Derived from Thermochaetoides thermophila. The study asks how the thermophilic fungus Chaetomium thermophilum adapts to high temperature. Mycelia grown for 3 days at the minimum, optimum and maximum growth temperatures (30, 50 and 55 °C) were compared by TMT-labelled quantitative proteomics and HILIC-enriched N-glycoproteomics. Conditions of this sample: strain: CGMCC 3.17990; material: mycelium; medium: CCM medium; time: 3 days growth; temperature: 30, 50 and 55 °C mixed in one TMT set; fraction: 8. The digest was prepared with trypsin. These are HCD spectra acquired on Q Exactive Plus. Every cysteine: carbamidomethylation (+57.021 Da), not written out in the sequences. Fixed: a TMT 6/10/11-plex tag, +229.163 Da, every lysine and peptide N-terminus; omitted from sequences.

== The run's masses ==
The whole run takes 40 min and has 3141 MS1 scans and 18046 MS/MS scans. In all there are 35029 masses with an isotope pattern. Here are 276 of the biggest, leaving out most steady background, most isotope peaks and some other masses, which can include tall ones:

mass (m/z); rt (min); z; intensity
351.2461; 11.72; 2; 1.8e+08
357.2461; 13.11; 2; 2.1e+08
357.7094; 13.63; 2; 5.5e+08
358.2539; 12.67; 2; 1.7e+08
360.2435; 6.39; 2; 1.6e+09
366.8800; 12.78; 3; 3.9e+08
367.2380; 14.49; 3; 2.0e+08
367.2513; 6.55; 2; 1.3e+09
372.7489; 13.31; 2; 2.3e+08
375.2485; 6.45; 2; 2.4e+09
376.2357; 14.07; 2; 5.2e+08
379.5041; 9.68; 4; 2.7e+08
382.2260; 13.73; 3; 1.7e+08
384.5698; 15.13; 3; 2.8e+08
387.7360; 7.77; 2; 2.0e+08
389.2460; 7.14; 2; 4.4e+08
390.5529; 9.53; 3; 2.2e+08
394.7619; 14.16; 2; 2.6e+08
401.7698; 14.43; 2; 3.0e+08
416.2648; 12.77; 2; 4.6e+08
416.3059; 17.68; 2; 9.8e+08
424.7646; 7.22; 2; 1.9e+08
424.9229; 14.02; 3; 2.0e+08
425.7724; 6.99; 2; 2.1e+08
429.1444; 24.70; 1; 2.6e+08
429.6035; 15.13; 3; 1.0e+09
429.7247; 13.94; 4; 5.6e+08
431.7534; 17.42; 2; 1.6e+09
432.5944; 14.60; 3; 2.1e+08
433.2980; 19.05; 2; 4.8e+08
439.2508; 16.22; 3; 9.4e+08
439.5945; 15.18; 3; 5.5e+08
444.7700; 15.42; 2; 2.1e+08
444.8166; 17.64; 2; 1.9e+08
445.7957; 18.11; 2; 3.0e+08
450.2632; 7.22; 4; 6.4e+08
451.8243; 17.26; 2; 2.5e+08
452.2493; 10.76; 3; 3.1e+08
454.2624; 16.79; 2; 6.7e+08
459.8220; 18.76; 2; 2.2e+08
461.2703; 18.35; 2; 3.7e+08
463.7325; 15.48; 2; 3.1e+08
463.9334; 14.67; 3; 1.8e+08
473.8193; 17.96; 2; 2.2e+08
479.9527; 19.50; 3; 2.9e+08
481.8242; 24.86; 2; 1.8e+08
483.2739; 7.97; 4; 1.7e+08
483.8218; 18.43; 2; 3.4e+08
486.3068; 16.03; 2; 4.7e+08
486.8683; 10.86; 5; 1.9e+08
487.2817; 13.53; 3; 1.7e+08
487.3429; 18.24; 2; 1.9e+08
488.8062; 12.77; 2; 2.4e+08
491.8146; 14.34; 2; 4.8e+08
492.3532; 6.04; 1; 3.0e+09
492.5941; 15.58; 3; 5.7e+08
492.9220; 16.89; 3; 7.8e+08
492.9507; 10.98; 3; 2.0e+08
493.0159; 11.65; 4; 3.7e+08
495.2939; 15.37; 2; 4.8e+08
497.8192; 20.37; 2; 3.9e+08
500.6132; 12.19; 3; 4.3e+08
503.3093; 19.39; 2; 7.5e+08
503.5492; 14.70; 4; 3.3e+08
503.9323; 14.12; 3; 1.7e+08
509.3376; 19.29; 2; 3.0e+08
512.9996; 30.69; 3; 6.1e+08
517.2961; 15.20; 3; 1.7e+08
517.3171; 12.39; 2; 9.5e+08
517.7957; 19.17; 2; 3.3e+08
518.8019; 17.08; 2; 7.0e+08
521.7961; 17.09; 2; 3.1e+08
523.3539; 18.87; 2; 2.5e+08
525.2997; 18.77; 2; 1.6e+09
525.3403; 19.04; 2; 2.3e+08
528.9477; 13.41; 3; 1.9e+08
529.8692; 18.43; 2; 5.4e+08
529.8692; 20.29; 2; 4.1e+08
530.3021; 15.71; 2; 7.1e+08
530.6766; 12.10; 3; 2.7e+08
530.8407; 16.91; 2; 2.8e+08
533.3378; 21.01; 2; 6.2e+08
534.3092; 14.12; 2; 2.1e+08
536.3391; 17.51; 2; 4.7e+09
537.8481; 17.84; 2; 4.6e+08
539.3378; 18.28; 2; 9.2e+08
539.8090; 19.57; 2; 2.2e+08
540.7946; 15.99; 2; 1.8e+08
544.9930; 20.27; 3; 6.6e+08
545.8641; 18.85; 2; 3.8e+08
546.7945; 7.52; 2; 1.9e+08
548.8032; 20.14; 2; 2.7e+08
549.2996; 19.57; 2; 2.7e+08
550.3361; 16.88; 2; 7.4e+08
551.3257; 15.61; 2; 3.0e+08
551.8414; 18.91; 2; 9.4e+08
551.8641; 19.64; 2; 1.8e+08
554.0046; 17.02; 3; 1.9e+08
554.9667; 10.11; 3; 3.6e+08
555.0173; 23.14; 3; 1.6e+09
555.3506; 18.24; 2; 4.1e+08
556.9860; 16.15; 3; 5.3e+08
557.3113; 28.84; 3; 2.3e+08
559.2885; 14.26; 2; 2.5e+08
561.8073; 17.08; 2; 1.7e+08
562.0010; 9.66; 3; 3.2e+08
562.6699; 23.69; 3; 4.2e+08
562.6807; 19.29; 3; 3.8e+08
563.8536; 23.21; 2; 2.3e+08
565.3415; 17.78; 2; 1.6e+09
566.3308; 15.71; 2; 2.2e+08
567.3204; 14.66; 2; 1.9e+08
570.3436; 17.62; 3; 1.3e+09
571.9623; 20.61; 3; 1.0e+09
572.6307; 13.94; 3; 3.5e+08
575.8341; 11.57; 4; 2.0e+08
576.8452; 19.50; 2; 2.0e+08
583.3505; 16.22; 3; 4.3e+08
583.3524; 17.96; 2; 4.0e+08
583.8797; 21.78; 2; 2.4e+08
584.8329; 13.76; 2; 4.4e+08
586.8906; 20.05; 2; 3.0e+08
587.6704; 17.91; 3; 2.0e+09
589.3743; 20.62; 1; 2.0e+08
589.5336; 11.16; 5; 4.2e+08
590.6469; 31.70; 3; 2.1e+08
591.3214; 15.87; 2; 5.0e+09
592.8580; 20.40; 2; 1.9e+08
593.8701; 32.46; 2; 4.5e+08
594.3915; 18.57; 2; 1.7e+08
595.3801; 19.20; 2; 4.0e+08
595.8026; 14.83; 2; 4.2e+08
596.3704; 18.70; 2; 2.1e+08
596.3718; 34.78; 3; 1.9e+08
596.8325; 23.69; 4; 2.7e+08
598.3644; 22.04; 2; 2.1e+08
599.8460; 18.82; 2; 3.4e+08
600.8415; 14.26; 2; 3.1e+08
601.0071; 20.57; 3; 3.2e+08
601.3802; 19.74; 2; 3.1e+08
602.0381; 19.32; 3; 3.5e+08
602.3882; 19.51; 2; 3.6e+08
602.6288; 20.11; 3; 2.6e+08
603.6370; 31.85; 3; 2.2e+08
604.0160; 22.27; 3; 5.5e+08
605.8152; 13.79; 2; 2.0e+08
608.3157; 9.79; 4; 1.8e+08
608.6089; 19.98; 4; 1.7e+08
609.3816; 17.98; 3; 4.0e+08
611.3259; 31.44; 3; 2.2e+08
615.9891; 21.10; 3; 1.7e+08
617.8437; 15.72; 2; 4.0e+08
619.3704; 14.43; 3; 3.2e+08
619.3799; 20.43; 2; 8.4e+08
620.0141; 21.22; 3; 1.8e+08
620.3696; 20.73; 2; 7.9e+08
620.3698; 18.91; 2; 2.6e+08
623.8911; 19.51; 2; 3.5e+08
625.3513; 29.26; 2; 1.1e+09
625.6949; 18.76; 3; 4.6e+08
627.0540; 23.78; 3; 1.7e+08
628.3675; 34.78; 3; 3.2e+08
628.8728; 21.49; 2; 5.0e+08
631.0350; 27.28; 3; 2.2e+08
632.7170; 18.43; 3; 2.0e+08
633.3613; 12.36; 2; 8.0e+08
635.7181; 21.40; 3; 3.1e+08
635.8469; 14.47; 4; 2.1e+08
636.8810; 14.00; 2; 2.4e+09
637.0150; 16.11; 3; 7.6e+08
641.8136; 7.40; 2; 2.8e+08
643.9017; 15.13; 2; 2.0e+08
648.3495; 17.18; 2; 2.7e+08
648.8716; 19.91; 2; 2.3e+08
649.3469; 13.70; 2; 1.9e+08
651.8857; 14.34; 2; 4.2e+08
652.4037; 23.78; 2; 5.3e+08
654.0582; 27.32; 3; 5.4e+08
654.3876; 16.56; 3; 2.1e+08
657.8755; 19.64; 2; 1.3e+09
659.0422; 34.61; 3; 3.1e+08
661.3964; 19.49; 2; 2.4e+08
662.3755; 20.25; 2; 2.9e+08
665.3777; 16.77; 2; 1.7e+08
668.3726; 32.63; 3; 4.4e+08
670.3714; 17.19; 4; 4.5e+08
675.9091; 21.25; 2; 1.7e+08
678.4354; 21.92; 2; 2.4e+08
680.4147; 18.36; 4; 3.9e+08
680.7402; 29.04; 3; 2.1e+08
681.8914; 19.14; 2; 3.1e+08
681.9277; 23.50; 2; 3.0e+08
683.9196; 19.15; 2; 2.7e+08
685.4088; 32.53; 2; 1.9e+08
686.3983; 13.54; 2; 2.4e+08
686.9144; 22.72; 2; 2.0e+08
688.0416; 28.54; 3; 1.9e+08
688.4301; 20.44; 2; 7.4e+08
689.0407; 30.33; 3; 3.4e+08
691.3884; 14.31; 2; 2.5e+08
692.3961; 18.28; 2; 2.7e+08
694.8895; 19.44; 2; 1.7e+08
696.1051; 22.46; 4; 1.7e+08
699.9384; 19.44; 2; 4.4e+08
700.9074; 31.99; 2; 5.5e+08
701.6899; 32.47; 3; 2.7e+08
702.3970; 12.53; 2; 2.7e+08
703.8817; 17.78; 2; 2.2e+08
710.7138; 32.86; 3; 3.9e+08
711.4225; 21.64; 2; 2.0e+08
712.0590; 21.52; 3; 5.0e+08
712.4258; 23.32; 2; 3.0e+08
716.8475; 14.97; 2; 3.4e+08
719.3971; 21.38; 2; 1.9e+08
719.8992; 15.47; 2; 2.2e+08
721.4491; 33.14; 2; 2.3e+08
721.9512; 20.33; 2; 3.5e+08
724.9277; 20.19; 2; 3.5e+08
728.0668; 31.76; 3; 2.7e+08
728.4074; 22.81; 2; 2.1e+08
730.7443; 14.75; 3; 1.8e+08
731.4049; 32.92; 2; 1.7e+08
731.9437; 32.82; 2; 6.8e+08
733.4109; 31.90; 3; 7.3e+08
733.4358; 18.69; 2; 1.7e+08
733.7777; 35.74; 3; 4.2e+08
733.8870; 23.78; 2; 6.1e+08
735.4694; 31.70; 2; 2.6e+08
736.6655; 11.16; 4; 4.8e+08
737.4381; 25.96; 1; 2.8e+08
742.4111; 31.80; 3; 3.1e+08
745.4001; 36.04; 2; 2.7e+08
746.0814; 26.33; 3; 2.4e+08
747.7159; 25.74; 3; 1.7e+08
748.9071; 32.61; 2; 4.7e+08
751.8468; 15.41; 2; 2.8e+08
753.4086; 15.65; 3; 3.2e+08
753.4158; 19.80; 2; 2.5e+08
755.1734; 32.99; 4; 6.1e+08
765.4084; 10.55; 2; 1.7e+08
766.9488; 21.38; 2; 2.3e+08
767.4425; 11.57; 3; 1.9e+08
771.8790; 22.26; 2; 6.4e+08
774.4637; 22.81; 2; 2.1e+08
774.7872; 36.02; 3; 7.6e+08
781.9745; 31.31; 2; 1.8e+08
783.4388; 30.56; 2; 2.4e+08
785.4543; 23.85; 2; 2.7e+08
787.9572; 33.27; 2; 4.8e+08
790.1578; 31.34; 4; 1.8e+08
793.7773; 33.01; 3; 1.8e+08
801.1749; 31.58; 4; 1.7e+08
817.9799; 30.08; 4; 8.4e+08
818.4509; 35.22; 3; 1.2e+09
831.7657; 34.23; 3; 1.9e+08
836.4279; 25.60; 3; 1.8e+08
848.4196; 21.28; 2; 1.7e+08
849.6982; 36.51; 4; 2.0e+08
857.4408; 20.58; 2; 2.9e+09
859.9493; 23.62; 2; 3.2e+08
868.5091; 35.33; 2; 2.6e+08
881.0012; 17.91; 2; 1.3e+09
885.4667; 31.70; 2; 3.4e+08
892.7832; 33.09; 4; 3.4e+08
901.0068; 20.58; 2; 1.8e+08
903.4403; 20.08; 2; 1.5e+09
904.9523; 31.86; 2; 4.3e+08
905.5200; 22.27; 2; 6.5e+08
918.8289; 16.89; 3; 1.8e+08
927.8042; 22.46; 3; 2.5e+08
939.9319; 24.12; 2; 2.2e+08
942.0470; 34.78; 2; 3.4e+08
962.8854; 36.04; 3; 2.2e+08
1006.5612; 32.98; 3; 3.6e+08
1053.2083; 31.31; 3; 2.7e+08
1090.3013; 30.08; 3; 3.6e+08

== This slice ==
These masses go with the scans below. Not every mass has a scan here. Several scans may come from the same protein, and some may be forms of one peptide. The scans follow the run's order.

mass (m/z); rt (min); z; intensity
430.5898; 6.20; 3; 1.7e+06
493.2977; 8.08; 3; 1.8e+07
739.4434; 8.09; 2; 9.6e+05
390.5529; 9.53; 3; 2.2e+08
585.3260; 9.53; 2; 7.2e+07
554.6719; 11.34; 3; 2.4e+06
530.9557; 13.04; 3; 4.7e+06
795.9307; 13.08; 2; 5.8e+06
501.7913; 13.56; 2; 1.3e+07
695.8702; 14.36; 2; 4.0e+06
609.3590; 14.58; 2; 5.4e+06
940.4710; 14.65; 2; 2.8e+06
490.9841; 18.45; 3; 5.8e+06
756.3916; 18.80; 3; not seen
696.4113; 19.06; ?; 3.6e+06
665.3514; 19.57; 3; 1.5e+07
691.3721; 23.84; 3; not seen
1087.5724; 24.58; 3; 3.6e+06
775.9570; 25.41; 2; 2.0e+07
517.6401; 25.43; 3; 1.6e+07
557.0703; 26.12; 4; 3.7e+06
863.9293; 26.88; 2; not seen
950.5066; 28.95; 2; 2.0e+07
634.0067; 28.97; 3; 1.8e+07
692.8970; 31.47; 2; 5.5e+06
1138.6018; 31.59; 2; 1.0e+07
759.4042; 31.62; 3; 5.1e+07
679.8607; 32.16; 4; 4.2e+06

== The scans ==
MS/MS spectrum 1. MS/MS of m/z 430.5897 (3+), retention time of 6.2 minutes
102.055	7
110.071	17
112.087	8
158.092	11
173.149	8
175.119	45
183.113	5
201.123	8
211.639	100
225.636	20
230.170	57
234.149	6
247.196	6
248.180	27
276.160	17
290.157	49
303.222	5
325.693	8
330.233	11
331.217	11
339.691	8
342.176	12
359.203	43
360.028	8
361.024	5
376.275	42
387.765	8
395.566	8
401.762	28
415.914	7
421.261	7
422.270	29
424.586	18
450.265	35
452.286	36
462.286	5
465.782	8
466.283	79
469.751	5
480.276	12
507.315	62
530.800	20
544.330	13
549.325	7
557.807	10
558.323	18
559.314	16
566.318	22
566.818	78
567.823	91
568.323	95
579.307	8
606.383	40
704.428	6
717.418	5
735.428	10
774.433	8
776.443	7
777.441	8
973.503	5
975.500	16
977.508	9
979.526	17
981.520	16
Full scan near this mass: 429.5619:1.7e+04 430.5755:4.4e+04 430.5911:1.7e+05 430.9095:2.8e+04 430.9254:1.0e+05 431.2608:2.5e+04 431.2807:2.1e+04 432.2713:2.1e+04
Ion assignments: {"175.119": "y1 +R", "359.203": "y3 +PS", "480.276": "y7++", "331.217": "b1 +T", "401.762": "b4++ +GGK", "466.283": "b5++ +E", "558.323": "b7++ +PS", "158.092": "y1-NH3", "342.176": "y3-NH3", "549.325": "b7-H2O++", "303.222": "a1", "424.586": "prec-H2O+++", "544.330": "int GKE", "102.055": "immonium E", "112.087": "immonium R-NH3", "230.170": "cleaved tag"}
Candidate: TGGKEPSR
Confidence in the match: fairly high
Close rivals: n/a
Protein: Alanine--tRNA ligase (ALA1, G0SF58, Chaetomium thermophilum)

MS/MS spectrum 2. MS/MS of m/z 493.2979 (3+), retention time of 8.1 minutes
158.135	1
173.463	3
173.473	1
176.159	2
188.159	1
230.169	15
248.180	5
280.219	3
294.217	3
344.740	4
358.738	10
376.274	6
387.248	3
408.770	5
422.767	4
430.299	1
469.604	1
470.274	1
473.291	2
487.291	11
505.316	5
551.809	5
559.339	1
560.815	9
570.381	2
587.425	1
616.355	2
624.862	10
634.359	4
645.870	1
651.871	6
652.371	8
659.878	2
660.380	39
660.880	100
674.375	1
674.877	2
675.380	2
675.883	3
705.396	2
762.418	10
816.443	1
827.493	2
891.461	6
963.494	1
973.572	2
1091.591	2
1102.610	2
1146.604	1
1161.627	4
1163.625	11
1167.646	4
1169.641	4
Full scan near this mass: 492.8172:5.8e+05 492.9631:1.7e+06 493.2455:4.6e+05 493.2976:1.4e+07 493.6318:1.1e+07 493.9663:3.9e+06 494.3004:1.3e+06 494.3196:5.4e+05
Ion assignments: {"376.274": "y1 +K", "505.316": "y2 +E", "634.359": "y3 +E", "705.396": "y4 +A", "762.418": "y5 +G", "891.461": "y6 +E", "587.425": "b1 +K", "294.217": "b1++", "358.738": "b2++ +E", "387.248": "b3++ +G", "422.767": "b4++ +A", "973.572": "b5 +E", "487.291": "b5++", "1102.610": "b6 +E", "551.809": "b6++", "616.355": "y3-H2O", "827.493": "b4-NH3", "230.169": "cleaved tag"}
Candidate: KEGAEEK
Confidence in the match: high
Close rivals: n/a
Protein: Putative very-long-chain protein (CTHT_0040520, G0SA02, Chaetomium thermophilum)

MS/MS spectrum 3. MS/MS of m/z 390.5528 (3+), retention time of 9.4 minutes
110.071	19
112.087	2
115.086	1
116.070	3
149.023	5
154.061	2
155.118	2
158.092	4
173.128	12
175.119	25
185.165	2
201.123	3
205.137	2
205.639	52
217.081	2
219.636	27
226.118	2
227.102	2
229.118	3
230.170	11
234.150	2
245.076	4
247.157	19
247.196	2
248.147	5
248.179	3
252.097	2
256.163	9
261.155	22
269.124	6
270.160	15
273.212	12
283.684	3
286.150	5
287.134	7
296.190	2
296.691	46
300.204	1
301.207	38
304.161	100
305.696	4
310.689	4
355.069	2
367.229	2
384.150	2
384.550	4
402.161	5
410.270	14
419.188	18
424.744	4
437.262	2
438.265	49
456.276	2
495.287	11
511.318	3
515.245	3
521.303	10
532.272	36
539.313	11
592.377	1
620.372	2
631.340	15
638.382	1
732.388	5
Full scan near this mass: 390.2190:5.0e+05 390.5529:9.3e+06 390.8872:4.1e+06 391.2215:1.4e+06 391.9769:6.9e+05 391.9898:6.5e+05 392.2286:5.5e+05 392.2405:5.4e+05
Ion assignments: {"175.119": "y1 +R", "304.161": "y2 +E", "419.188": "y3 +D", "532.272": "y4 +L", "631.340": "y5 +V", "732.388": "y6 +T", "301.207": "b1 +A", "438.265": "b2 +H", "219.636": "b2++", "539.313": "b3 +T", "270.160": "b3++", "638.382": "b4 +V", "158.092": "y1-NH3", "286.150": "y2-H2O", "287.134": "y2-NH3", "402.161": "y3-NH3", "515.245": "y4-NH3", "521.303": "b3-H2O", "261.155": "b3-H2O++", "620.372": "b4-H2O", "310.689": "b4-H2O++", "367.229": "b5-H2O++", "424.744": "b6-H2O++", "273.212": "a1", "410.270": "a2", "511.318": "a3", "384.550": "prec-H2O+++", "173.128": "int TV-CO", "201.123": "int TV", "217.081": "int DE-CO", "229.118": "int LD", "245.076": "int DE", "110.071": "immonium H", "112.087": "immonium R-NH3", "230.170": "cleaved tag"}
Candidate: AHTVLDER
Confidence in the match: high
Close rivals: n/a
Protein: Serine-type endopeptidase-like protein (CTHT_0039850, G0S8P3, Chaetomium thermophilum)

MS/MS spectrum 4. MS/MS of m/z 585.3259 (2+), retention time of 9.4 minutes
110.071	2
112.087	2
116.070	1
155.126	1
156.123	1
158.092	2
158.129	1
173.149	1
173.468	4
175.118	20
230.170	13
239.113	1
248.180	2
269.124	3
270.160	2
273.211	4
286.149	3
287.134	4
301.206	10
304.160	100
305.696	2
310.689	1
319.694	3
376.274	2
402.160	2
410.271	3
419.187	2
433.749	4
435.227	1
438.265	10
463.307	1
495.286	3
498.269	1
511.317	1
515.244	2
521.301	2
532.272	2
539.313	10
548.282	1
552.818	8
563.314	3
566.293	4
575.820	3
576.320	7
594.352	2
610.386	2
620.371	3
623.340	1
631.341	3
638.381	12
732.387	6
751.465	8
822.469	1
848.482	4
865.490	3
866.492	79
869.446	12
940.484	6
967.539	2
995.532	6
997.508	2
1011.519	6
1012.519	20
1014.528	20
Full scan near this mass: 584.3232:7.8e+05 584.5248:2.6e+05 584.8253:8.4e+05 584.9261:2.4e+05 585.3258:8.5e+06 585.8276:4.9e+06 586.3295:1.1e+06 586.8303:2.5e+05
Same neutral mass as scan 3, at another charge and at about the same time. Recurring here: scan 3's b3, b4, y1, y2, y3, y4, y5 and y6.
Ion assignments: {"175.118": "y1 +R", "304.160": "y2 +E", "419.187": "y3 +D", "532.272": "y4 +L", "631.341": "y5 +V", "732.387": "y6 +T", "869.446": "y7 +H", "435.227": "y7++", "301.206": "b1 +A", "438.265": "b2 +H", "539.313": "b3 +T", "638.381": "b4 +V", "319.694": "b4++", "751.465": "b5 +L", "866.492": "b6 +D", "433.749": "b6++", "995.532": "b7 +E", "498.269": "b7++", "158.092": "y1-NH3", "286.149": "y2-H2O", "287.134": "y2-NH3", "402.160": "y3-NH3", "515.244": "y4-NH3", "521.301": "b3-H2O", "620.371": "b4-H2O", "310.689": "b4-H2O++", "848.482": "b6-H2O", "273.211": "a1", "410.271": "a2", "511.317": "a3", "610.386": "a4", "967.539": "a7", "576.320": "prec-H2O++", "239.113": "int HT", "110.071": "immonium H", "112.087": "immonium R-NH3", "230.170": "cleaved tag"}
Candidate: AHTVLDER
Confidence in the match: high
Close rivals: n/a
Protein: Serine-type endopeptidase-like protein (CTHT_0039850, G0S8P3, Chaetomium thermophilum)

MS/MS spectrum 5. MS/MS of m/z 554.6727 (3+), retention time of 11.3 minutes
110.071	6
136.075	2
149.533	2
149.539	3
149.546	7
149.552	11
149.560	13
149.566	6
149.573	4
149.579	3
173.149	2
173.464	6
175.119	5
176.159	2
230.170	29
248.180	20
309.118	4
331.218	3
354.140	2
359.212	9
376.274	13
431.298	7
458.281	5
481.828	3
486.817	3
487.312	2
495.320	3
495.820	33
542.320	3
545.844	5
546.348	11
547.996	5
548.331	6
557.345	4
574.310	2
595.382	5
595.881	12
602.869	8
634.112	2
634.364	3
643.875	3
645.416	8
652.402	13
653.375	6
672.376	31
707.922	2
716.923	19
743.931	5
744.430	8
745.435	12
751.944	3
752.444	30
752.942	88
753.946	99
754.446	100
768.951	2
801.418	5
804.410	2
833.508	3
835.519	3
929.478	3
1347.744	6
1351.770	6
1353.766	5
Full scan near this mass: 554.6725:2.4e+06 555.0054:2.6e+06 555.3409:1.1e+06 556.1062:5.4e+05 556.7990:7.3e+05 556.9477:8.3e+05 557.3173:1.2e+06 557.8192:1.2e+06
Ion assignments: {"376.274": "y1 +K", "431.298": "y3++ +QK", "495.820": "y4++ +E", "602.869": "y6++ +VD", "652.402": "y7++ +V", "359.212": "b1 +E", "458.281": "b2 +V", "557.345": "b3 +V", "672.376": "b4 +D", "801.418": "b5 +E", "929.478": "b6 +Q", "643.875": "b7++ +K", "486.817": "y4-H2O++", "487.312": "y4-NH3++", "331.218": "a1", "230.170": "cleaved tag"}
Candidate: EVVDEQKK
Confidence in the match: high
Close rivals: n/a
Protein: Alanine--tRNA ligase (ALA1, G0SF58, Chaetomium thermophilum)

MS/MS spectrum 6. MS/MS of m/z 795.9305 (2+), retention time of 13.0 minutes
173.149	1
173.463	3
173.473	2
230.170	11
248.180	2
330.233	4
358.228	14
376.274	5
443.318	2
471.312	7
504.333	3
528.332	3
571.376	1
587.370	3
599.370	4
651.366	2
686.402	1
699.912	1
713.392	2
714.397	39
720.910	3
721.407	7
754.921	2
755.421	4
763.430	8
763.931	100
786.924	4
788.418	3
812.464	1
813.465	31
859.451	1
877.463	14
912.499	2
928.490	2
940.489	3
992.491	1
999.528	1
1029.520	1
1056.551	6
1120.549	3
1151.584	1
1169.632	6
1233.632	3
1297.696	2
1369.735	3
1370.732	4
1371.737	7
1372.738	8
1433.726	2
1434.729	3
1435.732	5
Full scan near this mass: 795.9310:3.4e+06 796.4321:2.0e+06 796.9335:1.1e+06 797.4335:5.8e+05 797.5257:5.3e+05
Ion assignments: {"376.274": "y1 +K", "504.333": "y2 +Q", "651.366": "y3 +M(+15.99)", "877.463": "y5 +PE", "992.491": "y6 +D", "1120.549": "y8 +GA", "1233.632": "y9 +I", "358.228": "b1 +Q", "471.312": "b2 +I", "528.332": "b3 +G", "599.370": "b4 +A", "714.397": "b5 +D", "940.489": "b7 +PE", "587.370": "y3-CH4SO", "813.465": "y5-CH4SO", "859.451": "y5-H2O", "928.490": "y6-CH4SO", "999.528": "y7-CH4SO", "1056.551": "y8-CH4SO", "1169.632": "y9-CH4SO", "1151.584": "b9-CH4SO", "330.233": "a1", "443.318": "a2", "571.376": "a4", "686.402": "a5", "912.499": "a7", "763.931": "prec-CH4SO++", "786.924": "prec-H2O++", "230.170": "cleaved tag"}
Candidate: QIGADPEM(+15.99)QK
Confidence in the match: high
Close rivals: n/a
Protein: Eukaryotic translation initiation factor 3 subunit A (TIF32, G0SHB1, Chaetomium thermophilum)

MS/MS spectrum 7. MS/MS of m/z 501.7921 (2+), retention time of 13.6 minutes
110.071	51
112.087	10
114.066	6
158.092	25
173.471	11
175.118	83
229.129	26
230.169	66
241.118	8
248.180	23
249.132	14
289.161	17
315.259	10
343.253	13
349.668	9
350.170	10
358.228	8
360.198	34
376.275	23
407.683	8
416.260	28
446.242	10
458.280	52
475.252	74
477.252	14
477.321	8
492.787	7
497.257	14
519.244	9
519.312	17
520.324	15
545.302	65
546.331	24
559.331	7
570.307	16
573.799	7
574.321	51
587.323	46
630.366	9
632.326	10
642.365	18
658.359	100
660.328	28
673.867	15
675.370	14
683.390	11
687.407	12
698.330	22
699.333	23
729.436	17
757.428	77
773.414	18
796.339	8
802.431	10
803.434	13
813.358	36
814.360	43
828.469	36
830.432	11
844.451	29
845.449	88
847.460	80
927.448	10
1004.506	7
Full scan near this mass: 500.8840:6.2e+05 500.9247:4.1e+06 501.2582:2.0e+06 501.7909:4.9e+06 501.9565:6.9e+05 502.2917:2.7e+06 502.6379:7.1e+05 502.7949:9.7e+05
Ion assignments: {"175.118": "y1 +R", "416.260": "y4 +AVA", "545.302": "y5 +E", "660.328": "y6 +D", "343.253": "b1 +L", "458.280": "b2 +D", "587.323": "b3 +E", "658.359": "b4 +A", "757.428": "b5 +V", "828.469": "b6 +A", "158.092": "y1-NH3", "229.129": "y2-NH3", "315.259": "a1", "559.331": "a3", "630.366": "a4", "729.436": "a5", "492.787": "prec-H2O++", "112.087": "immonium R-NH3", "230.169": "cleaved tag"}
Candidate: LDEAVAR
Confidence in the match: high
Close rivals: n/a
Protein: Alanine--tRNA ligase (ALA1, G0SF58, Chaetomium thermophilum)

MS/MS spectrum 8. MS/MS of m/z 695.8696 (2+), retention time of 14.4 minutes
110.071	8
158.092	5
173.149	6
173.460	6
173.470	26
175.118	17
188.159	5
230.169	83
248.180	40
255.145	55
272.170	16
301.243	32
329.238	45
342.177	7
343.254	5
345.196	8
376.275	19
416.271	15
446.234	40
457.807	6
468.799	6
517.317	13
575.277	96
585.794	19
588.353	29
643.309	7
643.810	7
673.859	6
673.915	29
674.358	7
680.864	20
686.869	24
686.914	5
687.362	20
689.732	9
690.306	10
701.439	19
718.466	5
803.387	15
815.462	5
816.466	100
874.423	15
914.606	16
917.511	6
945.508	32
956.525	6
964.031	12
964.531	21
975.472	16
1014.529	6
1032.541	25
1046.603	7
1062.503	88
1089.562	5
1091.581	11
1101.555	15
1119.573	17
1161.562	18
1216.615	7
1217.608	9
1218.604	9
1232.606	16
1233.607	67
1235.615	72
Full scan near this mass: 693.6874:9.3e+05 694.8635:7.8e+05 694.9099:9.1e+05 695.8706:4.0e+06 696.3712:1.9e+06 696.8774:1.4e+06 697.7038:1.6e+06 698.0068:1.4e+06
Ion assignments: {"175.118": "y1 +R", "272.170": "y2 +P", "446.234": "y4 +SS", "575.277": "y5 +E", "690.306": "y6 +D", "803.387": "y7 +L", "874.423": "y8 +A", "975.472": "y9 +T", "1062.503": "y10 +S", "329.238": "b1 +V", "416.271": "b2 +S", "517.317": "b3 +T", "588.353": "b4 +A", "701.439": "b5 +L", "816.466": "b6 +D", "945.508": "b7 +E", "1032.541": "b8 +S", "1119.573": "b9 +S", "1216.615": "b10 +P", "158.092": "y1-NH3", "255.145": "y2-NH3", "342.177": "y3-NH3", "1014.529": "b8-H2O", "1101.555": "b9-H2O", "301.243": "a1", "917.511": "a7", "1091.581": "a9", "686.869": "prec-H2O++", "687.362": "prec-NH3++", "230.169": "cleaved tag"}
Candidate: VSTALDESSPR
Confidence in the match: high
Close rivals: n/a
Protein: Ubiquitin interaction domain-containing protein (CTHT_0028720, G0S7T2, Chaetomium thermophilum)

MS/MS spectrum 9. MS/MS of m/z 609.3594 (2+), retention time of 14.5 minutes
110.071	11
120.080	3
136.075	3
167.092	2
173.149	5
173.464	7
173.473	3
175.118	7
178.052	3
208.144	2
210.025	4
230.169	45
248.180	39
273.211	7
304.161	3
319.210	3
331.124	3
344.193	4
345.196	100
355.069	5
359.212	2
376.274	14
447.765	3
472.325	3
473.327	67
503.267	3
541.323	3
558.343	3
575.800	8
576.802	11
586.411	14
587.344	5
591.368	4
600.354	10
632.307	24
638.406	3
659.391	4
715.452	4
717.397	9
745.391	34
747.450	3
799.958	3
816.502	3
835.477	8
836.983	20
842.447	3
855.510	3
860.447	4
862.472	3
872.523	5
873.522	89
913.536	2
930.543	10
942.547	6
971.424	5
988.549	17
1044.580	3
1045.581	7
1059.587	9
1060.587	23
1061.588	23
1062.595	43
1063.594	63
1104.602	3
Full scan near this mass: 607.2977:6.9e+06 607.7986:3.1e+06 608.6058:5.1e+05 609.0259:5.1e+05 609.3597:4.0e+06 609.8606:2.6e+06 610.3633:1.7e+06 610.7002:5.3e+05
Ion assignments: {"376.274": "y1 +K", "473.327": "y2 +P", "586.411": "y3 +L", "715.452": "y4 +E", "816.502": "y5 +T", "873.522": "y6 +G", "345.196": "b1 +N(+0.98)", "503.267": "b3 +GT", "632.307": "b4 +E", "745.391": "b5 +L", "842.447": "b6 +P", "855.510": "y6-H2O", "717.397": "a5", "600.354": "prec-H2O++", "230.169": "cleaved tag"}
Candidate: N(+0.98)GTELPK
Confidence in the match: high
Close rivals: n/a
Protein: Serine-type endopeptidase-like protein (CTHT_0039850, G0S8P3, Chaetomium thermophilum)

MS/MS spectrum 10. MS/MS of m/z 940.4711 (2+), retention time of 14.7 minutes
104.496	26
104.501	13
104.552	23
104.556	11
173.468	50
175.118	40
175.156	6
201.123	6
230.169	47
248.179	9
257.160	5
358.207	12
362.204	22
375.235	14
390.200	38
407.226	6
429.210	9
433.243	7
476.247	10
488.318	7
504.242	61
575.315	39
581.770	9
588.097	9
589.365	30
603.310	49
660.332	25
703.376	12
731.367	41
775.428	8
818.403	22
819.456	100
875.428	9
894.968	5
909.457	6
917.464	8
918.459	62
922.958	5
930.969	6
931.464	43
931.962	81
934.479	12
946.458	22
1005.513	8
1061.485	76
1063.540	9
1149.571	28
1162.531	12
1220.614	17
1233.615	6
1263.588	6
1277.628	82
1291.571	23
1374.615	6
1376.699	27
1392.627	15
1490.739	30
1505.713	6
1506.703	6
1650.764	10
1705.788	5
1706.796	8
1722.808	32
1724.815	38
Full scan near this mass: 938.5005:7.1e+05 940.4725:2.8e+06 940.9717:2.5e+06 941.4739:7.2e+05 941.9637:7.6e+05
Ion assignments: {"175.118": "y1 +R", "375.235": "y3 +TV", "488.318": "y4 +I", "589.365": "y5 +T", "819.456": "y7 +TE", "934.479": "y8 +D", "1005.513": "y9 +A", "1149.571": "y11 +SG", "1220.614": "y12 +A", "1277.628": "y13 +G", "1376.699": "y14 +V", "1490.739": "y15 +N", "390.200": "b1 +C", "504.242": "b2 +N", "603.310": "b3 +V", "660.332": "b4 +G", "731.367": "b5 +A", "818.403": "b6 +S", "875.428": "b7 +G", "946.458": "b8 +A", "1061.485": "b9 +D", "1162.531": "b10 +T", "1291.571": "b11 +E", "1392.627": "b12 +T", "1505.713": "b13 +I", "257.160": "y2-NH3", "358.207": "y3-NH3", "917.464": "y8-NH3", "1374.615": "b12-H2O", "362.204": "a1", "476.247": "a2", "575.315": "a3", "703.376": "a5", "918.459": "a8", "1263.588": "a11", "931.464": "prec-H2O++", "931.962": "prec-NH3++", "201.123": "int TV", "230.169": "cleaved tag"}
Candidate: CNVGASGADTETITVR
Confidence in the match: high
Close rivals: n/a
Protein: lytic cellulose monooxygenase (C4-dehydrogenating) (CTHT_0003950, G0RZR9, Chaetomium thermophilum)

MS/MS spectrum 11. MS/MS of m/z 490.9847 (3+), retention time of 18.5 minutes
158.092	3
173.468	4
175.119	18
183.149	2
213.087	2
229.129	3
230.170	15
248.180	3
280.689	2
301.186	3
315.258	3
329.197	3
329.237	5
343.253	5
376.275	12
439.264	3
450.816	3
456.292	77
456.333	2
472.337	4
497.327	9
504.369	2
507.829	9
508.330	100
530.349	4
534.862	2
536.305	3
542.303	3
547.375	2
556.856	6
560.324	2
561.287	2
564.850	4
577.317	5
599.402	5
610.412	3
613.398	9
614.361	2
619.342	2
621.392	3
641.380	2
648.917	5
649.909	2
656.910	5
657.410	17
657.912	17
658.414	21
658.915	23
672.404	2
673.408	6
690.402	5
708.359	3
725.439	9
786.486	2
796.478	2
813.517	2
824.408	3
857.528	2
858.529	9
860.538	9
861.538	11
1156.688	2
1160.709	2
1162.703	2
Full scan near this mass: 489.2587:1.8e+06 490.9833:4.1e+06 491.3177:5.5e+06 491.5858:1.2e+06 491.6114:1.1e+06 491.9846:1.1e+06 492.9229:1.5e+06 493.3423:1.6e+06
Ion assignments: {"175.119": "y1 +R", "456.292": "y4 +PIA", "564.850": "y8++", "343.253": "b1 +I", "456.333": "b2 +L", "450.816": "b4++ +SK", "508.330": "b5++ +D", "556.856": "b6++ +P", "613.398": "b7++ +I", "648.917": "b8++ +A", "158.092": "y1-NH3", "229.129": "y2-NH3", "439.264": "y4-NH3", "315.258": "a1", "213.087": "int DP", "560.324": "int SKD", "673.408": "int LSKD", "230.170": "cleaved tag"}
Candidate: ILSKDPIAR
Confidence in the match: high
Close rivals: n/a
Protein: DNA-directed RNA polymerases I, II, and III subunit RPABC1 (CTHT_0030140, G0S3P6, Chaetomium thermophilum)

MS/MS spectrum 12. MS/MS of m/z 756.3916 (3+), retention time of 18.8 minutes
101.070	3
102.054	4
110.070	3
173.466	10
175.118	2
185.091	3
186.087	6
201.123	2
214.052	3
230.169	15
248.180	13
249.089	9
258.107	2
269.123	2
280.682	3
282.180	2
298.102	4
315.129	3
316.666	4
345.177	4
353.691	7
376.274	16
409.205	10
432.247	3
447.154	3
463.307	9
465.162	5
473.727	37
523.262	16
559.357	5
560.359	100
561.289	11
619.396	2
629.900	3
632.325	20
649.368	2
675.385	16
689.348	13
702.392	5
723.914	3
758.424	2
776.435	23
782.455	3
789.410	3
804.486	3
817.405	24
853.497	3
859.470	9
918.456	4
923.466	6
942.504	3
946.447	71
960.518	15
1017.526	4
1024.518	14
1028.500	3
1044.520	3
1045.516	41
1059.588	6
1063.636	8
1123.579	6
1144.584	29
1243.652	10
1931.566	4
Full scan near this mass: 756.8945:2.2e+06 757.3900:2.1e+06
Ion assignments: {"376.274": "y1 +K", "463.307": "y2 +S", "560.359": "y3 +P", "280.682": "y3++", "675.385": "y4 +D", "776.435": "y5 +T", "923.466": "y6 +M(+15.99)", "1024.518": "y7 +T", "1123.579": "y8 +V", "918.456": "y15++", "432.247": "b2 +AM", "561.289": "b3 +E", "632.325": "b4 +A", "689.348": "b5 +G", "817.405": "b6 +Q", "946.447": "b7 +E", "1045.516": "b8 +V", "1144.584": "b9 +V", "1243.652": "b10 +V", "758.424": "y5-H2O", "859.470": "y6-CH4SO", "960.518": "y7-CH4SO", "1059.588": "y8-CH4SO", "789.410": "a6", "1017.526": "a8", "185.091": "int PS", "186.087": "int GQ", "201.123": "int VT", "249.089": "int TM(+15.99)", "258.107": "int QE", "315.129": "int GQE", "465.162": "int TM(+15.99)TD", "101.070": "immonium Q", "102.054": "immonium E", "230.169": "cleaved tag"}
Candidate: AMEAGQEVVVTM(+15.99)TDPSK
Confidence in the match: high
Close rivals: n/a
Protein: Serine-type endopeptidase-like protein (CTHT_0039850, G0S8P3, Chaetomium thermophilum)

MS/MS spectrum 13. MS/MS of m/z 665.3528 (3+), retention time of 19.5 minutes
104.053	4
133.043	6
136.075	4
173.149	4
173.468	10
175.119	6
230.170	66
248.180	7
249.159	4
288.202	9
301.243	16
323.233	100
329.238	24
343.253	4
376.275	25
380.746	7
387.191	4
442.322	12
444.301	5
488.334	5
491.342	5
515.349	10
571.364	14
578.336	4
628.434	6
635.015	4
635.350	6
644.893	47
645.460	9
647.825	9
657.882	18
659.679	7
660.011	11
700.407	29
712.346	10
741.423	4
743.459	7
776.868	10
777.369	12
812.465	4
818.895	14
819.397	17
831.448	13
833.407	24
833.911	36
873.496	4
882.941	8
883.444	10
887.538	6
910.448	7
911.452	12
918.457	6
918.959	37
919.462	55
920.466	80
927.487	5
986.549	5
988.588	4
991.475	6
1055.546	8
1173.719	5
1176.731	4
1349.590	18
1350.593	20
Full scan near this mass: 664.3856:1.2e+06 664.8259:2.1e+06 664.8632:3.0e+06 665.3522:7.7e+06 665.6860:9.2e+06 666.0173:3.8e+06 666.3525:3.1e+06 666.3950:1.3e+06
Ion assignments: {"376.275": "y1 +K", "645.460": "y3 +IR", "323.233": "y3++", "380.746": "y4++ +D", "647.825": "y8++", "712.346": "y9++ +E", "776.868": "y10++ +E", "833.407": "y11++ +I", "329.238": "b1 +V", "442.322": "b2 +I", "571.364": "b3 +E", "700.407": "b4 +E", "831.448": "b5 +M", "991.475": "b6 +C", "1349.590": "b9 +NED", "515.349": "y2-NH3", "628.434": "y3-NH3", "743.459": "y4-NH3", "986.549": "y6-NH3", "301.243": "a1", "659.679": "prec-NH3+++", "104.053": "immonium M", "133.043": "immonium C(cam)", "230.170": "cleaved tag", "660.011": "prec-NH3+++ isotope", "777.369": "y10++ isotope", "833.911": "y11++ isotope", "1350.593": "b9 isotope"}
Candidate: VIEEMCNEDIRK
Confidence in the match: high
Close rivals: n/a
Protein: Alanine--tRNA ligase (ALA1, G0SF58, Chaetomium thermophilum)

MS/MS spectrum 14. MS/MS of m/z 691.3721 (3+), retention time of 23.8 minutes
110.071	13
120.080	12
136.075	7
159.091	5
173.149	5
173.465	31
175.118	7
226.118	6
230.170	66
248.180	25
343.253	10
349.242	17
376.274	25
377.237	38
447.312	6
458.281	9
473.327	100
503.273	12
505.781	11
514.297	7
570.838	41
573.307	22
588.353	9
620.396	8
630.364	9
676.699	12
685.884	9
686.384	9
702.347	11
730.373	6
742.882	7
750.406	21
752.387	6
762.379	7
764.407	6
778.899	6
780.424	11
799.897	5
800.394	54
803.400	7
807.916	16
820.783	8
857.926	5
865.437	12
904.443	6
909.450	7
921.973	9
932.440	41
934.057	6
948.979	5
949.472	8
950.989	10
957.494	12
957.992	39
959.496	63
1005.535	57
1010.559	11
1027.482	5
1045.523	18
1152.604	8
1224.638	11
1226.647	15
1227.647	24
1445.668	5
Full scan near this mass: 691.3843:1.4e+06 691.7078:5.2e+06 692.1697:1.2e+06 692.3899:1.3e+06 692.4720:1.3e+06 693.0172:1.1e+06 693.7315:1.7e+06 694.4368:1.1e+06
Ion assignments: {"376.274": "y1 +K", "473.327": "y2 +P", "588.353": "y3 +D", "514.297": "y6++ +PWR", "570.838": "y7++ +L", "685.884": "y9++ +TE", "750.406": "y10++ +E", "807.916": "y11++ +D", "865.437": "y12++ +D", "343.253": "b1 +L", "458.281": "b2 +D", "573.307": "b3 +D", "702.347": "b4 +E", "803.400": "b5 +T", "932.440": "b6 +E", "1045.523": "b7 +L", "742.882": "b10++ +PWR", "800.394": "b11++ +D", "1010.559": "y6-NH3", "505.781": "y6-NH3++", "904.443": "a6", "159.091": "immonium W", "230.170": "cleaved tag", "686.384": "y9++ isotope"}
Candidate: LDDETELPWRDPK
Confidence in the match: high
Close rivals: n/a
Protein: Putative very-long-chain protein (CTHT_0040520, G0SA02, Chaetomium thermophilum)

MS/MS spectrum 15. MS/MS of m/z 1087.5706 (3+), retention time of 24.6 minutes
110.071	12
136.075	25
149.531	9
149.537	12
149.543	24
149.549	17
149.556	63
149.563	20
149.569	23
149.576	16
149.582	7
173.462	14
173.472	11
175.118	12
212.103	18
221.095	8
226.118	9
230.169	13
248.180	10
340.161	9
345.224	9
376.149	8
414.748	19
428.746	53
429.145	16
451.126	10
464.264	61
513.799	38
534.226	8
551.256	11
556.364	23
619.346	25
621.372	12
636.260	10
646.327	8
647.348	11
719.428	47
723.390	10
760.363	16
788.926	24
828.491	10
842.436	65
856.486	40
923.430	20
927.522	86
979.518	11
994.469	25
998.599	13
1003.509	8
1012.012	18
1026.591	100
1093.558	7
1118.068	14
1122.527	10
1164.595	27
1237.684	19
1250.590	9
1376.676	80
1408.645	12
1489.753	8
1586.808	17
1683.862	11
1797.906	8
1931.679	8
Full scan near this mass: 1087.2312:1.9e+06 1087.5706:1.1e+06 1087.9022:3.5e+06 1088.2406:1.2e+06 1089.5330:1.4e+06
Ion assignments: no assignments
Candidate: unassigned

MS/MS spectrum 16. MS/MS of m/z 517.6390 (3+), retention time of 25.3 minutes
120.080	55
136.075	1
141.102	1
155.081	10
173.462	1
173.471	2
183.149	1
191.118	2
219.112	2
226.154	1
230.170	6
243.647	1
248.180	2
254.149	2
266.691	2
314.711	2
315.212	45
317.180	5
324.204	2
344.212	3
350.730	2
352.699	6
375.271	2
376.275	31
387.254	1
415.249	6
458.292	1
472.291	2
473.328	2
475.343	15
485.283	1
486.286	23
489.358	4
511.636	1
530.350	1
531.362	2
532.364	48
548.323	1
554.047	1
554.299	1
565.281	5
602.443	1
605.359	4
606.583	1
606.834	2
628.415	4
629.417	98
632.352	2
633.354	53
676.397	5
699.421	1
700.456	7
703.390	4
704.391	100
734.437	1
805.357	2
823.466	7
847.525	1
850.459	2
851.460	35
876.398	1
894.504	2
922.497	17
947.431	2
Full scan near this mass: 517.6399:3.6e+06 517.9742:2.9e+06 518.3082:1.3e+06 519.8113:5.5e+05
Ion assignments: {"376.275": "y1 +K", "475.343": "y2 +V", "532.364": "y3 +G", "629.417": "y4 +P", "315.212": "y4++", "700.456": "y5 +A", "350.730": "y5++", "847.525": "y6 +F", "344.212": "b1 +N", "415.249": "b2 +A", "486.286": "b3 +A", "633.354": "b4 +F", "704.391": "b5 +A", "851.460": "b6 +F", "922.497": "b7 +A", "387.254": "a2", "458.292": "a3", "605.359": "a4", "676.397": "a5", "823.466": "a6", "894.504": "a7", "511.636": "prec-H2O+++", "155.081": "int PG", "191.118": "int AF-CO", "219.112": "int AF", "254.149": "int PGV", "120.080": "immonium F", "230.170": "cleaved tag"}
Candidate: NAAFAFAPGVK
Confidence in the match: high
Close rivals: n/a
Protein: Putative very-long-chain protein (CTHT_0040520, G0SA02, Chaetomium thermophilum)

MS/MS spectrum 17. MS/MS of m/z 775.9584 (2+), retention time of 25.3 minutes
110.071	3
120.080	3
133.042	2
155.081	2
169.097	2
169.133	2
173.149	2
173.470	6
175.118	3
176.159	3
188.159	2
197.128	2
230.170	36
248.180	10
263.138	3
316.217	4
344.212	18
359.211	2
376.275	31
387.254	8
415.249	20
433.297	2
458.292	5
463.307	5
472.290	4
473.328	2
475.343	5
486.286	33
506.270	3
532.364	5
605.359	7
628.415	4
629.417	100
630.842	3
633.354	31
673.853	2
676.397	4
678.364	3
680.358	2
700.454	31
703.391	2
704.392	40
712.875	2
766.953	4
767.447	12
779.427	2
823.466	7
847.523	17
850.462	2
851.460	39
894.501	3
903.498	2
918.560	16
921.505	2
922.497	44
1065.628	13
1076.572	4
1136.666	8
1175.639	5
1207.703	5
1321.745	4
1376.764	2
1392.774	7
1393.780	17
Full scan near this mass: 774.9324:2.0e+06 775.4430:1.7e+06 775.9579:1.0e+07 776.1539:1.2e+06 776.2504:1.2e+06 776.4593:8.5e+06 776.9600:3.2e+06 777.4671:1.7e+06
Same neutral mass as scan 16, at another charge and at about the same time. Shared peaks include that scan's b6, b7, y1, y2, y3, y4, y5 and y6.
Ion assignments: {"376.275": "y1 +K", "475.343": "y2 +V", "532.364": "y3 +G", "629.417": "y4 +P", "700.454": "y5 +A", "847.523": "y6 +F", "918.560": "y7 +A", "1065.628": "y8 +F", "1136.666": "y9 +A", "1207.703": "y10 +A", "344.212": "b1 +N", "415.249": "b2 +A", "486.286": "b3 +A", "633.354": "b4 +F", "704.392": "b5 +A", "851.460": "b6 +F", "922.497": "b7 +A", "1076.572": "b9 +PG", "1175.639": "b10 +V", "316.217": "a1", "387.254": "a2", "458.292": "a3", "605.359": "a4", "676.397": "a5", "823.466": "a6", "894.501": "a7", "766.953": "prec-H2O++", "767.447": "prec-NH3++", "155.081": "int PG", "169.097": "int AP", "120.080": "immonium F", "230.170": "cleaved tag"}
Candidate: NAAFAFAPGVK
Confidence in the match: high
Close rivals: n/a
Protein: Putative very-long-chain protein (CTHT_0040520, G0SA02, Chaetomium thermophilum)

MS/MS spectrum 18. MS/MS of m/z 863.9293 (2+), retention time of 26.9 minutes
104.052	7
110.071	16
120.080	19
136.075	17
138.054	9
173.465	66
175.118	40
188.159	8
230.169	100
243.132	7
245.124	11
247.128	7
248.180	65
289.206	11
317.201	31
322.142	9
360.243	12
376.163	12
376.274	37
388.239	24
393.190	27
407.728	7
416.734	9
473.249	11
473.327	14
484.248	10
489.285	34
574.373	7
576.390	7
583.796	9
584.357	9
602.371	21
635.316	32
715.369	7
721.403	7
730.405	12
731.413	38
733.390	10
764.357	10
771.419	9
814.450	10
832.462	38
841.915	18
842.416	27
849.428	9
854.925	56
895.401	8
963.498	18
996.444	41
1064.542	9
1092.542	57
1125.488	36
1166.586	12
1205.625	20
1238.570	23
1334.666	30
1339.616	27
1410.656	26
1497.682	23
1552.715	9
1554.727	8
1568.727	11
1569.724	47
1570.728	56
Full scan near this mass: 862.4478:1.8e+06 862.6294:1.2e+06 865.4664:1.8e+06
Ion assignments: {"175.118": "y1 +R", "393.190": "y3 +MS", "635.316": "y5 +LE", "764.357": "y6 +E", "895.401": "y7 +M", "996.444": "y8 +T", "1125.488": "y9 +E", "1238.570": "y10 +I", "1339.616": "y11 +T", "1410.656": "y12 +A", "317.201": "b1 +S", "388.239": "b2 +A", "489.285": "b3 +T", "602.371": "b4 +I", "731.413": "b5 +E", "832.462": "b6 +T", "963.498": "b7 +M", "1092.542": "b8 +E", "1205.625": "b9 +L", "1334.666": "b10 +E", "245.124": "y2-NH3", "376.163": "y3-NH3", "584.357": "b4-H2O", "814.450": "b6-H2O", "289.206": "a1", "360.243": "a2", "574.373": "a4", "1064.542": "a8", "854.925": "prec-H2O++", "243.132": "int IE", "104.052": "immonium M", "230.169": "cleaved tag"}
Candidate: SATIETMELEMSR
Confidence in the match: high
Close rivals: n/a
Protein: M protein repeat protein (CTHT_0066770, G0SGL6, Chaetomium thermophilum)

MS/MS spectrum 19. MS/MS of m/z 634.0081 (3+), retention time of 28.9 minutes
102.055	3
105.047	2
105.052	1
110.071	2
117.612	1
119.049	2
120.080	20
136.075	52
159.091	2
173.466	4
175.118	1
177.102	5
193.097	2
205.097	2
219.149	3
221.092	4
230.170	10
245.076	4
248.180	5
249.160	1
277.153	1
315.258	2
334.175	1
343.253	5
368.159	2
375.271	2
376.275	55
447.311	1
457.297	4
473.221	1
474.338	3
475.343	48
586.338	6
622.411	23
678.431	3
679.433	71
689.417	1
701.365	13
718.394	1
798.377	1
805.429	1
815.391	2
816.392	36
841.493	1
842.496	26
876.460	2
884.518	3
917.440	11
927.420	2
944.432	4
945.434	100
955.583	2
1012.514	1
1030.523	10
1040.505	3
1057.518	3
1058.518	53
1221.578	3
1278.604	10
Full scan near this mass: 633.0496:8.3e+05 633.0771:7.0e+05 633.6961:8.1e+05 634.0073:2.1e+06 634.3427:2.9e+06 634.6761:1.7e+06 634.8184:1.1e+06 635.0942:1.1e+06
Ion assignments: {"376.275": "y1 +K", "475.343": "y2 +V", "622.411": "y3 +F", "679.433": "y4 +G", "842.496": "y5 +Y", "955.583": "y6 +L", "343.253": "b1 +I", "457.297": "b2 +N", "586.338": "b3 +E", "701.365": "b4 +D", "816.392": "b5 +D", "945.434": "b6 +E", "1058.518": "b7 +L", "1221.578": "b8 +Y", "1278.604": "b9 +G", "798.377": "b5-H2O", "927.420": "b6-H2O", "1040.505": "b7-H2O", "315.258": "a1", "917.440": "a6", "1030.523": "a7", "177.102": "int GF-CO", "193.097": "int YG-CO", "205.097": "int GF", "221.092": "int YG", "245.076": "int ED", "249.160": "int LY-CO", "277.153": "int LY", "334.175": "int LYG", "368.159": "int YGF", "102.055": "immonium E", "120.080": "immonium F", "136.075": "immonium Y", "230.170": "cleaved tag"}
Candidate: INEDDELYGFVK
Confidence in the match: high
Close rivals: n/a
Protein: Putative very-long-chain protein (CTHT_0040520, G0SA02, Chaetomium thermophilum)

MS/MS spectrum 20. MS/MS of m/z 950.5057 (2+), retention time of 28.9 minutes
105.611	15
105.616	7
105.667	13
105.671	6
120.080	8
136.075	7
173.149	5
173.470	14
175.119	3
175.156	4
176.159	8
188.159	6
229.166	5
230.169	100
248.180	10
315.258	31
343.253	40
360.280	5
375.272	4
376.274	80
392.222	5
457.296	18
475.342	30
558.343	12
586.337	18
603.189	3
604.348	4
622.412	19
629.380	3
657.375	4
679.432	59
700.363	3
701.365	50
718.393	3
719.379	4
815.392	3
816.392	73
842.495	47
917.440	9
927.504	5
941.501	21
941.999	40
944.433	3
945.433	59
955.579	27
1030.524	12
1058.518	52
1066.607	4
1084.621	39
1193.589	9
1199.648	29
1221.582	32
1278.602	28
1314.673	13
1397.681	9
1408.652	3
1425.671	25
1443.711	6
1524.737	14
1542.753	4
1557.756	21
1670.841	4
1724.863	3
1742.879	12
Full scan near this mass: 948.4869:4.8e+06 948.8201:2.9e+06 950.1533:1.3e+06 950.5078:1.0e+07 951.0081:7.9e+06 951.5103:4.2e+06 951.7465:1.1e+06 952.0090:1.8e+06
The same neutral mass as scan 19, in a different charge state and at about the same time. Recurring here: that scan's b8, b9, y1, y2, y3, y4, y5 and y6.
Ion assignments: {"376.274": "y1 +K", "475.342": "y2 +V", "622.412": "y3 +F", "679.432": "y4 +G", "842.495": "y5 +Y", "955.579": "y6 +L", "1084.621": "y7 +E", "1199.648": "y8 +D", "1314.673": "y9 +D", "1443.711": "y10 +E", "1557.756": "y11 +N", "343.253": "b1 +I", "457.296": "b2 +N", "586.337": "b3 +E", "701.365": "b4 +D", "816.392": "b5 +D", "945.433": "b6 +E", "1058.518": "b7 +L", "1221.582": "b8 +Y", "1278.602": "b9 +G", "1425.671": "b10 +F", "1524.737": "b11 +V", "1066.607": "y7-H2O", "1408.652": "b10-NH3", "315.258": "a1", "558.343": "a3", "917.440": "a6", "1030.524": "a7", "1193.589": "a8", "1397.681": "a10", "941.501": "prec-H2O++", "941.999": "prec-NH3++", "120.080": "immonium F", "136.075": "immonium Y", "230.169": "cleaved tag"}
Candidate: INEDDELYGFVK
Confidence in the match: high
Close rivals: n/a
Protein: Putative very-long-chain protein (CTHT_0040520, G0SA02, Chaetomium thermophilum)

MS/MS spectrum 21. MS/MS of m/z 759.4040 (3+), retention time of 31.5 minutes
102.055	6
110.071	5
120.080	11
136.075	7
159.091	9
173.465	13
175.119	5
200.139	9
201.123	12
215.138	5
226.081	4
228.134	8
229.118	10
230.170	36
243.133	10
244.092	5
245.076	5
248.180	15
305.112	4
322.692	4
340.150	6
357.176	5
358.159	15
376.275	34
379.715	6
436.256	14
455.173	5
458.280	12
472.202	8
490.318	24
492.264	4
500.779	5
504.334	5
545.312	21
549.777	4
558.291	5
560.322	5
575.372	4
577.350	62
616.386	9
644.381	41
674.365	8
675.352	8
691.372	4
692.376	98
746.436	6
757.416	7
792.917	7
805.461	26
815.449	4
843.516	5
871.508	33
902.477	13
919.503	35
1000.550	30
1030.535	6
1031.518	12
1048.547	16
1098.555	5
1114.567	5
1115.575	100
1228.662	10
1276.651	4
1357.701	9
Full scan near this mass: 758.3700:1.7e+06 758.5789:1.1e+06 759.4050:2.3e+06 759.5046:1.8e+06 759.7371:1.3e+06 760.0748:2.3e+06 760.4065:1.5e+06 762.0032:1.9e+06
Ion assignments: {"376.275": "y1 +K", "490.318": "y2 +N", "577.350": "y3 +S", "692.376": "y4 +D", "805.461": "y5 +L", "919.503": "y6 +N", "1048.547": "y7 +E", "1276.651": "y9 +DL", "458.280": "b2 +LD", "545.312": "b3 +S", "644.381": "b4 +V", "871.508": "b6 +NL", "1000.550": "b7 +E", "1115.575": "b8 +D", "1228.662": "b9 +L", "1357.701": "b10 +E", "560.322": "y3-NH3", "674.365": "y4-H2O", "675.352": "y4-NH3", "902.477": "y6-NH3", "1030.535": "y7-H2O", "1031.518": "y7-NH3", "1098.555": "b8-NH3", "616.386": "a4", "843.516": "a6", "200.139": "int NL-CO", "201.123": "int DL-CO", "215.138": "int LE-CO", "226.081": "int EN-H2O", "228.134": "int NL", "229.118": "int DL", "243.133": "int LE", "244.092": "int EN", "245.076": "int ED", "340.150": "int LED-H2O", "357.176": "int NLE", "358.159": "int LED", "472.202": "int NLED", "102.055": "immonium E", "230.170": "cleaved tag"}
Candidate: LDSVNLEDLENLDSNK
Confidence in the match: high
Close rivals: n/a
Protein: Eukaryotic translation initiation factor 3 subunit A (TIF32, G0SHB1, Chaetomium thermophilum)

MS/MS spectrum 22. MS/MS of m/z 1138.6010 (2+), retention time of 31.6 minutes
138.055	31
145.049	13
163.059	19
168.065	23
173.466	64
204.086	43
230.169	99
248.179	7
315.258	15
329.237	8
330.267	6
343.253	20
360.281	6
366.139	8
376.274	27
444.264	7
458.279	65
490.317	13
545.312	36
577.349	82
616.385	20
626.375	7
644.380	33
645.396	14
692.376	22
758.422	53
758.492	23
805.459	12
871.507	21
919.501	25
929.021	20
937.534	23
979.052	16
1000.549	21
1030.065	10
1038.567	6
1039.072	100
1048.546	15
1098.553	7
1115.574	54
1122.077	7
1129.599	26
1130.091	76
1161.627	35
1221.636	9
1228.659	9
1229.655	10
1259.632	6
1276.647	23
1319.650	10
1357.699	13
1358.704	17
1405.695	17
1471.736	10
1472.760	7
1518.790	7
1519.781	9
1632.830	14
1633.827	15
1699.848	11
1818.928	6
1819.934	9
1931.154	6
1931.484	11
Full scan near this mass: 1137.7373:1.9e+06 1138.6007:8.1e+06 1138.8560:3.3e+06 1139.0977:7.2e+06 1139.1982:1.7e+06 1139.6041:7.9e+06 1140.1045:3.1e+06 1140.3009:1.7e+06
The same neutral mass as scan 21, at another charge and at about the same time. Recurring here: that scan's y1, y2, y3, y4, y5, y6, y7 and y9.
Ion assignments: {"376.274": "y1 +K", "490.317": "y2 +N", "577.349": "y3 +S", "692.376": "y4 +D", "805.459": "y5 +L", "919.501": "y6 +N", "1048.546": "y7 +E", "1161.627": "y8 +L", "1276.647": "y9 +D", "1405.695": "y10 +E", "1518.790": "y11 +L", "1632.830": "y12 +N", "1818.928": "y14 +SV", "343.253": "b1 +L", "458.279": "b2 +D", "545.312": "b3 +S", "644.380": "b4 +V", "758.422": "b5 +N", "871.507": "b6 +L", "1000.549": "b7 +E", "1115.574": "b8 +D", "1228.659": "b9 +L", "1357.699": "b10 +E", "1471.736": "b11 +N", "1699.848": "b13 +LD", "1259.632": "y9-NH3", "626.375": "b4-H2O", "1098.553": "b8-NH3", "315.258": "a1", "616.385": "a4", "1129.599": "prec-H2O++", "1130.091": "prec-NH3++", "230.169": "cleaved tag", "1229.655": "b9 isotope", "1358.704": "b10 isotope", "1519.781": "y11 isotope", "1633.827": "y12 isotope", "1819.934": "y14 isotope"}
Candidate: LDSVNLEDLENLDSNK
Confidence in the match: high
Close rivals: n/a
Protein: Eukaryotic translation initiation factor 3 subunit A (TIF32, G0SHB1, Chaetomium thermophilum)

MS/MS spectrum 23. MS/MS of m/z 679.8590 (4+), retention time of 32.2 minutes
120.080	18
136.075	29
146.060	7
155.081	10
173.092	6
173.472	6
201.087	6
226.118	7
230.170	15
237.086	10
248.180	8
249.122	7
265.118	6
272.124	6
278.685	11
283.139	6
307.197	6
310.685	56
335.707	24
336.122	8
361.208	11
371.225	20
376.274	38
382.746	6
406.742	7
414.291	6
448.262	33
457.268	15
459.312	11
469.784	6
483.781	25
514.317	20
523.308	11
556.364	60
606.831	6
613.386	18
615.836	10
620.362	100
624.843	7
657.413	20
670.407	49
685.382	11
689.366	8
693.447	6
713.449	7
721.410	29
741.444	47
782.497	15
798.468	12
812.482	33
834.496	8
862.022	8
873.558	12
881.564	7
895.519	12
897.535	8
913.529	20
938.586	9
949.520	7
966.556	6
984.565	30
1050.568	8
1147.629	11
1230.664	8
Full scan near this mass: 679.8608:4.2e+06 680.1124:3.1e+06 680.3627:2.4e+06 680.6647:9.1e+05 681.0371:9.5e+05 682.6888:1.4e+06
Ion assignments: {"376.274": "y1 +K", "523.308": "y2 +M(+15.99)", "620.362": "y3 +P", "310.685": "y3++", "721.410": "y4 +T", "361.208": "y4++", "834.496": "y5 +I", "949.520": "y6 +D", "1050.568": "y7 +T", "514.317": "b3 +LGN", "613.386": "b4 +V", "670.407": "b5 +G", "741.444": "b6 +A", "812.482": "b7 +A", "913.529": "b8 +T", "984.565": "b9 +A", "1147.629": "b10 +Y", "459.312": "y2-CH4SO", "556.364": "y3-CH4SO", "278.685": "y3-CH4SO++", "657.413": "y4-CH4SO", "895.519": "b8-H2O", "966.556": "b9-H2O", "1230.664": "b11-H2O", "713.449": "a6", "155.081": "int AT-H2O", "173.092": "int AT", "201.087": "int AE", "249.122": "int TF", "265.118": "int YT", "272.124": "int AEA", "120.080": "immonium F", "136.075": "immonium Y", "230.170": "cleaved tag"}
Candidate: LGNVGAATAYTFAEATDITPM(+15.99)K
Confidence in the match: high
Close rivals: n/a
Protein: Serine-type endopeptidase-like protein (CTHT_0039850, G0S8P3, Chaetomium thermophilum)

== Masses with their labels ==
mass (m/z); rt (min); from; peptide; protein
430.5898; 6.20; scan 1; TGGKEPSR; ALA1
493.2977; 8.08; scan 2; KEGAEEK; Putative very-long-chain protein (G0SA02)
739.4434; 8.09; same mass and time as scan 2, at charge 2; KEGAEEK; Putative very-long-chain protein (G0SA02)
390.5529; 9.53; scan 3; AHTVLDER; Serine-type endopeptidase-like protein (G0S8P3)
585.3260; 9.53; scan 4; AHTVLDER; Serine-type endopeptidase-like protein (G0S8P3)
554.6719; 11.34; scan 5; EVVDEQKK; ALA1
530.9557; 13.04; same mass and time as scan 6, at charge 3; QIGADPEM(+15.99)QK; TIF32
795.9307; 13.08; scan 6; QIGADPEM(+15.99)QK; TIF32
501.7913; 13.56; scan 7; LDEAVAR; ALA1
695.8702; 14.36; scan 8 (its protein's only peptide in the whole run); VSTALDESSPR; Ubiquitin interaction domain-containing protein (G0S7T2) (rests on one peptide)
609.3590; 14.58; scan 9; N(+0.98)GTELPK; Serine-type endopeptidase-like protein (G0S8P3)
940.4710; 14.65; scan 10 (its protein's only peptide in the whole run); CNVGASGADTETITVR; lytic cellulose monooxygenase (C4-dehydrogenating) (G0RZR9) (rests on one peptide)
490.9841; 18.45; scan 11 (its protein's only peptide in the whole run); ILSKDPIAR; DNA-directed RNA polymerases I, II, and III subunit RPABC1 (G0S3P6) (rests on one peptide)
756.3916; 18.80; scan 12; AMEAGQEVVVTM(+15.99)TDPSK; Serine-type endopeptidase-like protein (G0S8P3)
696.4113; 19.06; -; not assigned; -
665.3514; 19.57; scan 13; VIEEMCNEDIRK; ALA1
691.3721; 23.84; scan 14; LDDETELPWRDPK; Putative very-long-chain protein (G0SA02)
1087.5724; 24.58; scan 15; not assigned; -
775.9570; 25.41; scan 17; NAAFAFAPGVK; Putative very-long-chain protein (G0SA02)
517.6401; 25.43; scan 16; NAAFAFAPGVK; Putative very-long-chain protein (G0SA02)
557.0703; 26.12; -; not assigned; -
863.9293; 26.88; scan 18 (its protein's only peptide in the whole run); SATIETMELEMSR; M protein repeat protein (G0SGL6) (rests on one peptide)
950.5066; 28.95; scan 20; INEDDELYGFVK; Putative very-long-chain protein (G0SA02)
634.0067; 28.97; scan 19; INEDDELYGFVK; Putative very-long-chain protein (G0SA02)
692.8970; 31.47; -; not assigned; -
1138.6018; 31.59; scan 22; LDSVNLEDLENLDSNK; TIF32
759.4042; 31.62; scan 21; LDSVNLEDLENLDSNK; TIF32
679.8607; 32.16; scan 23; LGNVGAATAYTFAEATDITPM(+15.99)K; Serine-type endopeptidase-like protein (G0S8P3)

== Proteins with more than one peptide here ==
- Scans 1, 5, 7 and 13: 4 peptides of Alanine--tRNA ligase (ALA1, G0SF58, Chaetomium thermophilum). These scans cover residues 792-803, 961-968, 1068-1075 and 1085-1091 of its 1105 residues.
- Scans 2, 14, 16, 17, 19 and 20: 4 peptides of Putative very-long-chain protein (CTHT_0040520, G0SA02, Chaetomium thermophilum). These scans cover residues 320-332, 592-603, 806-816 and 829-835 of its 893 residues.
- Scans 3, 4, 9, 12 and 23: 4 peptides of Serine-type endopeptidase-like protein (CTHT_0039850, G0S8P3, Chaetomium thermophilum). These scans cover residues 459-475, 641-662, 736-743 and 780-786 of its 919 residues.
- Scans 6, 21 and 22: 2 peptides of Eukaryotic translation initiation factor 3 subunit A (TIF32, G0SHB1, Chaetomium thermophilum). These scans cover residues 433-442 and 677-692 of its 1086 residues.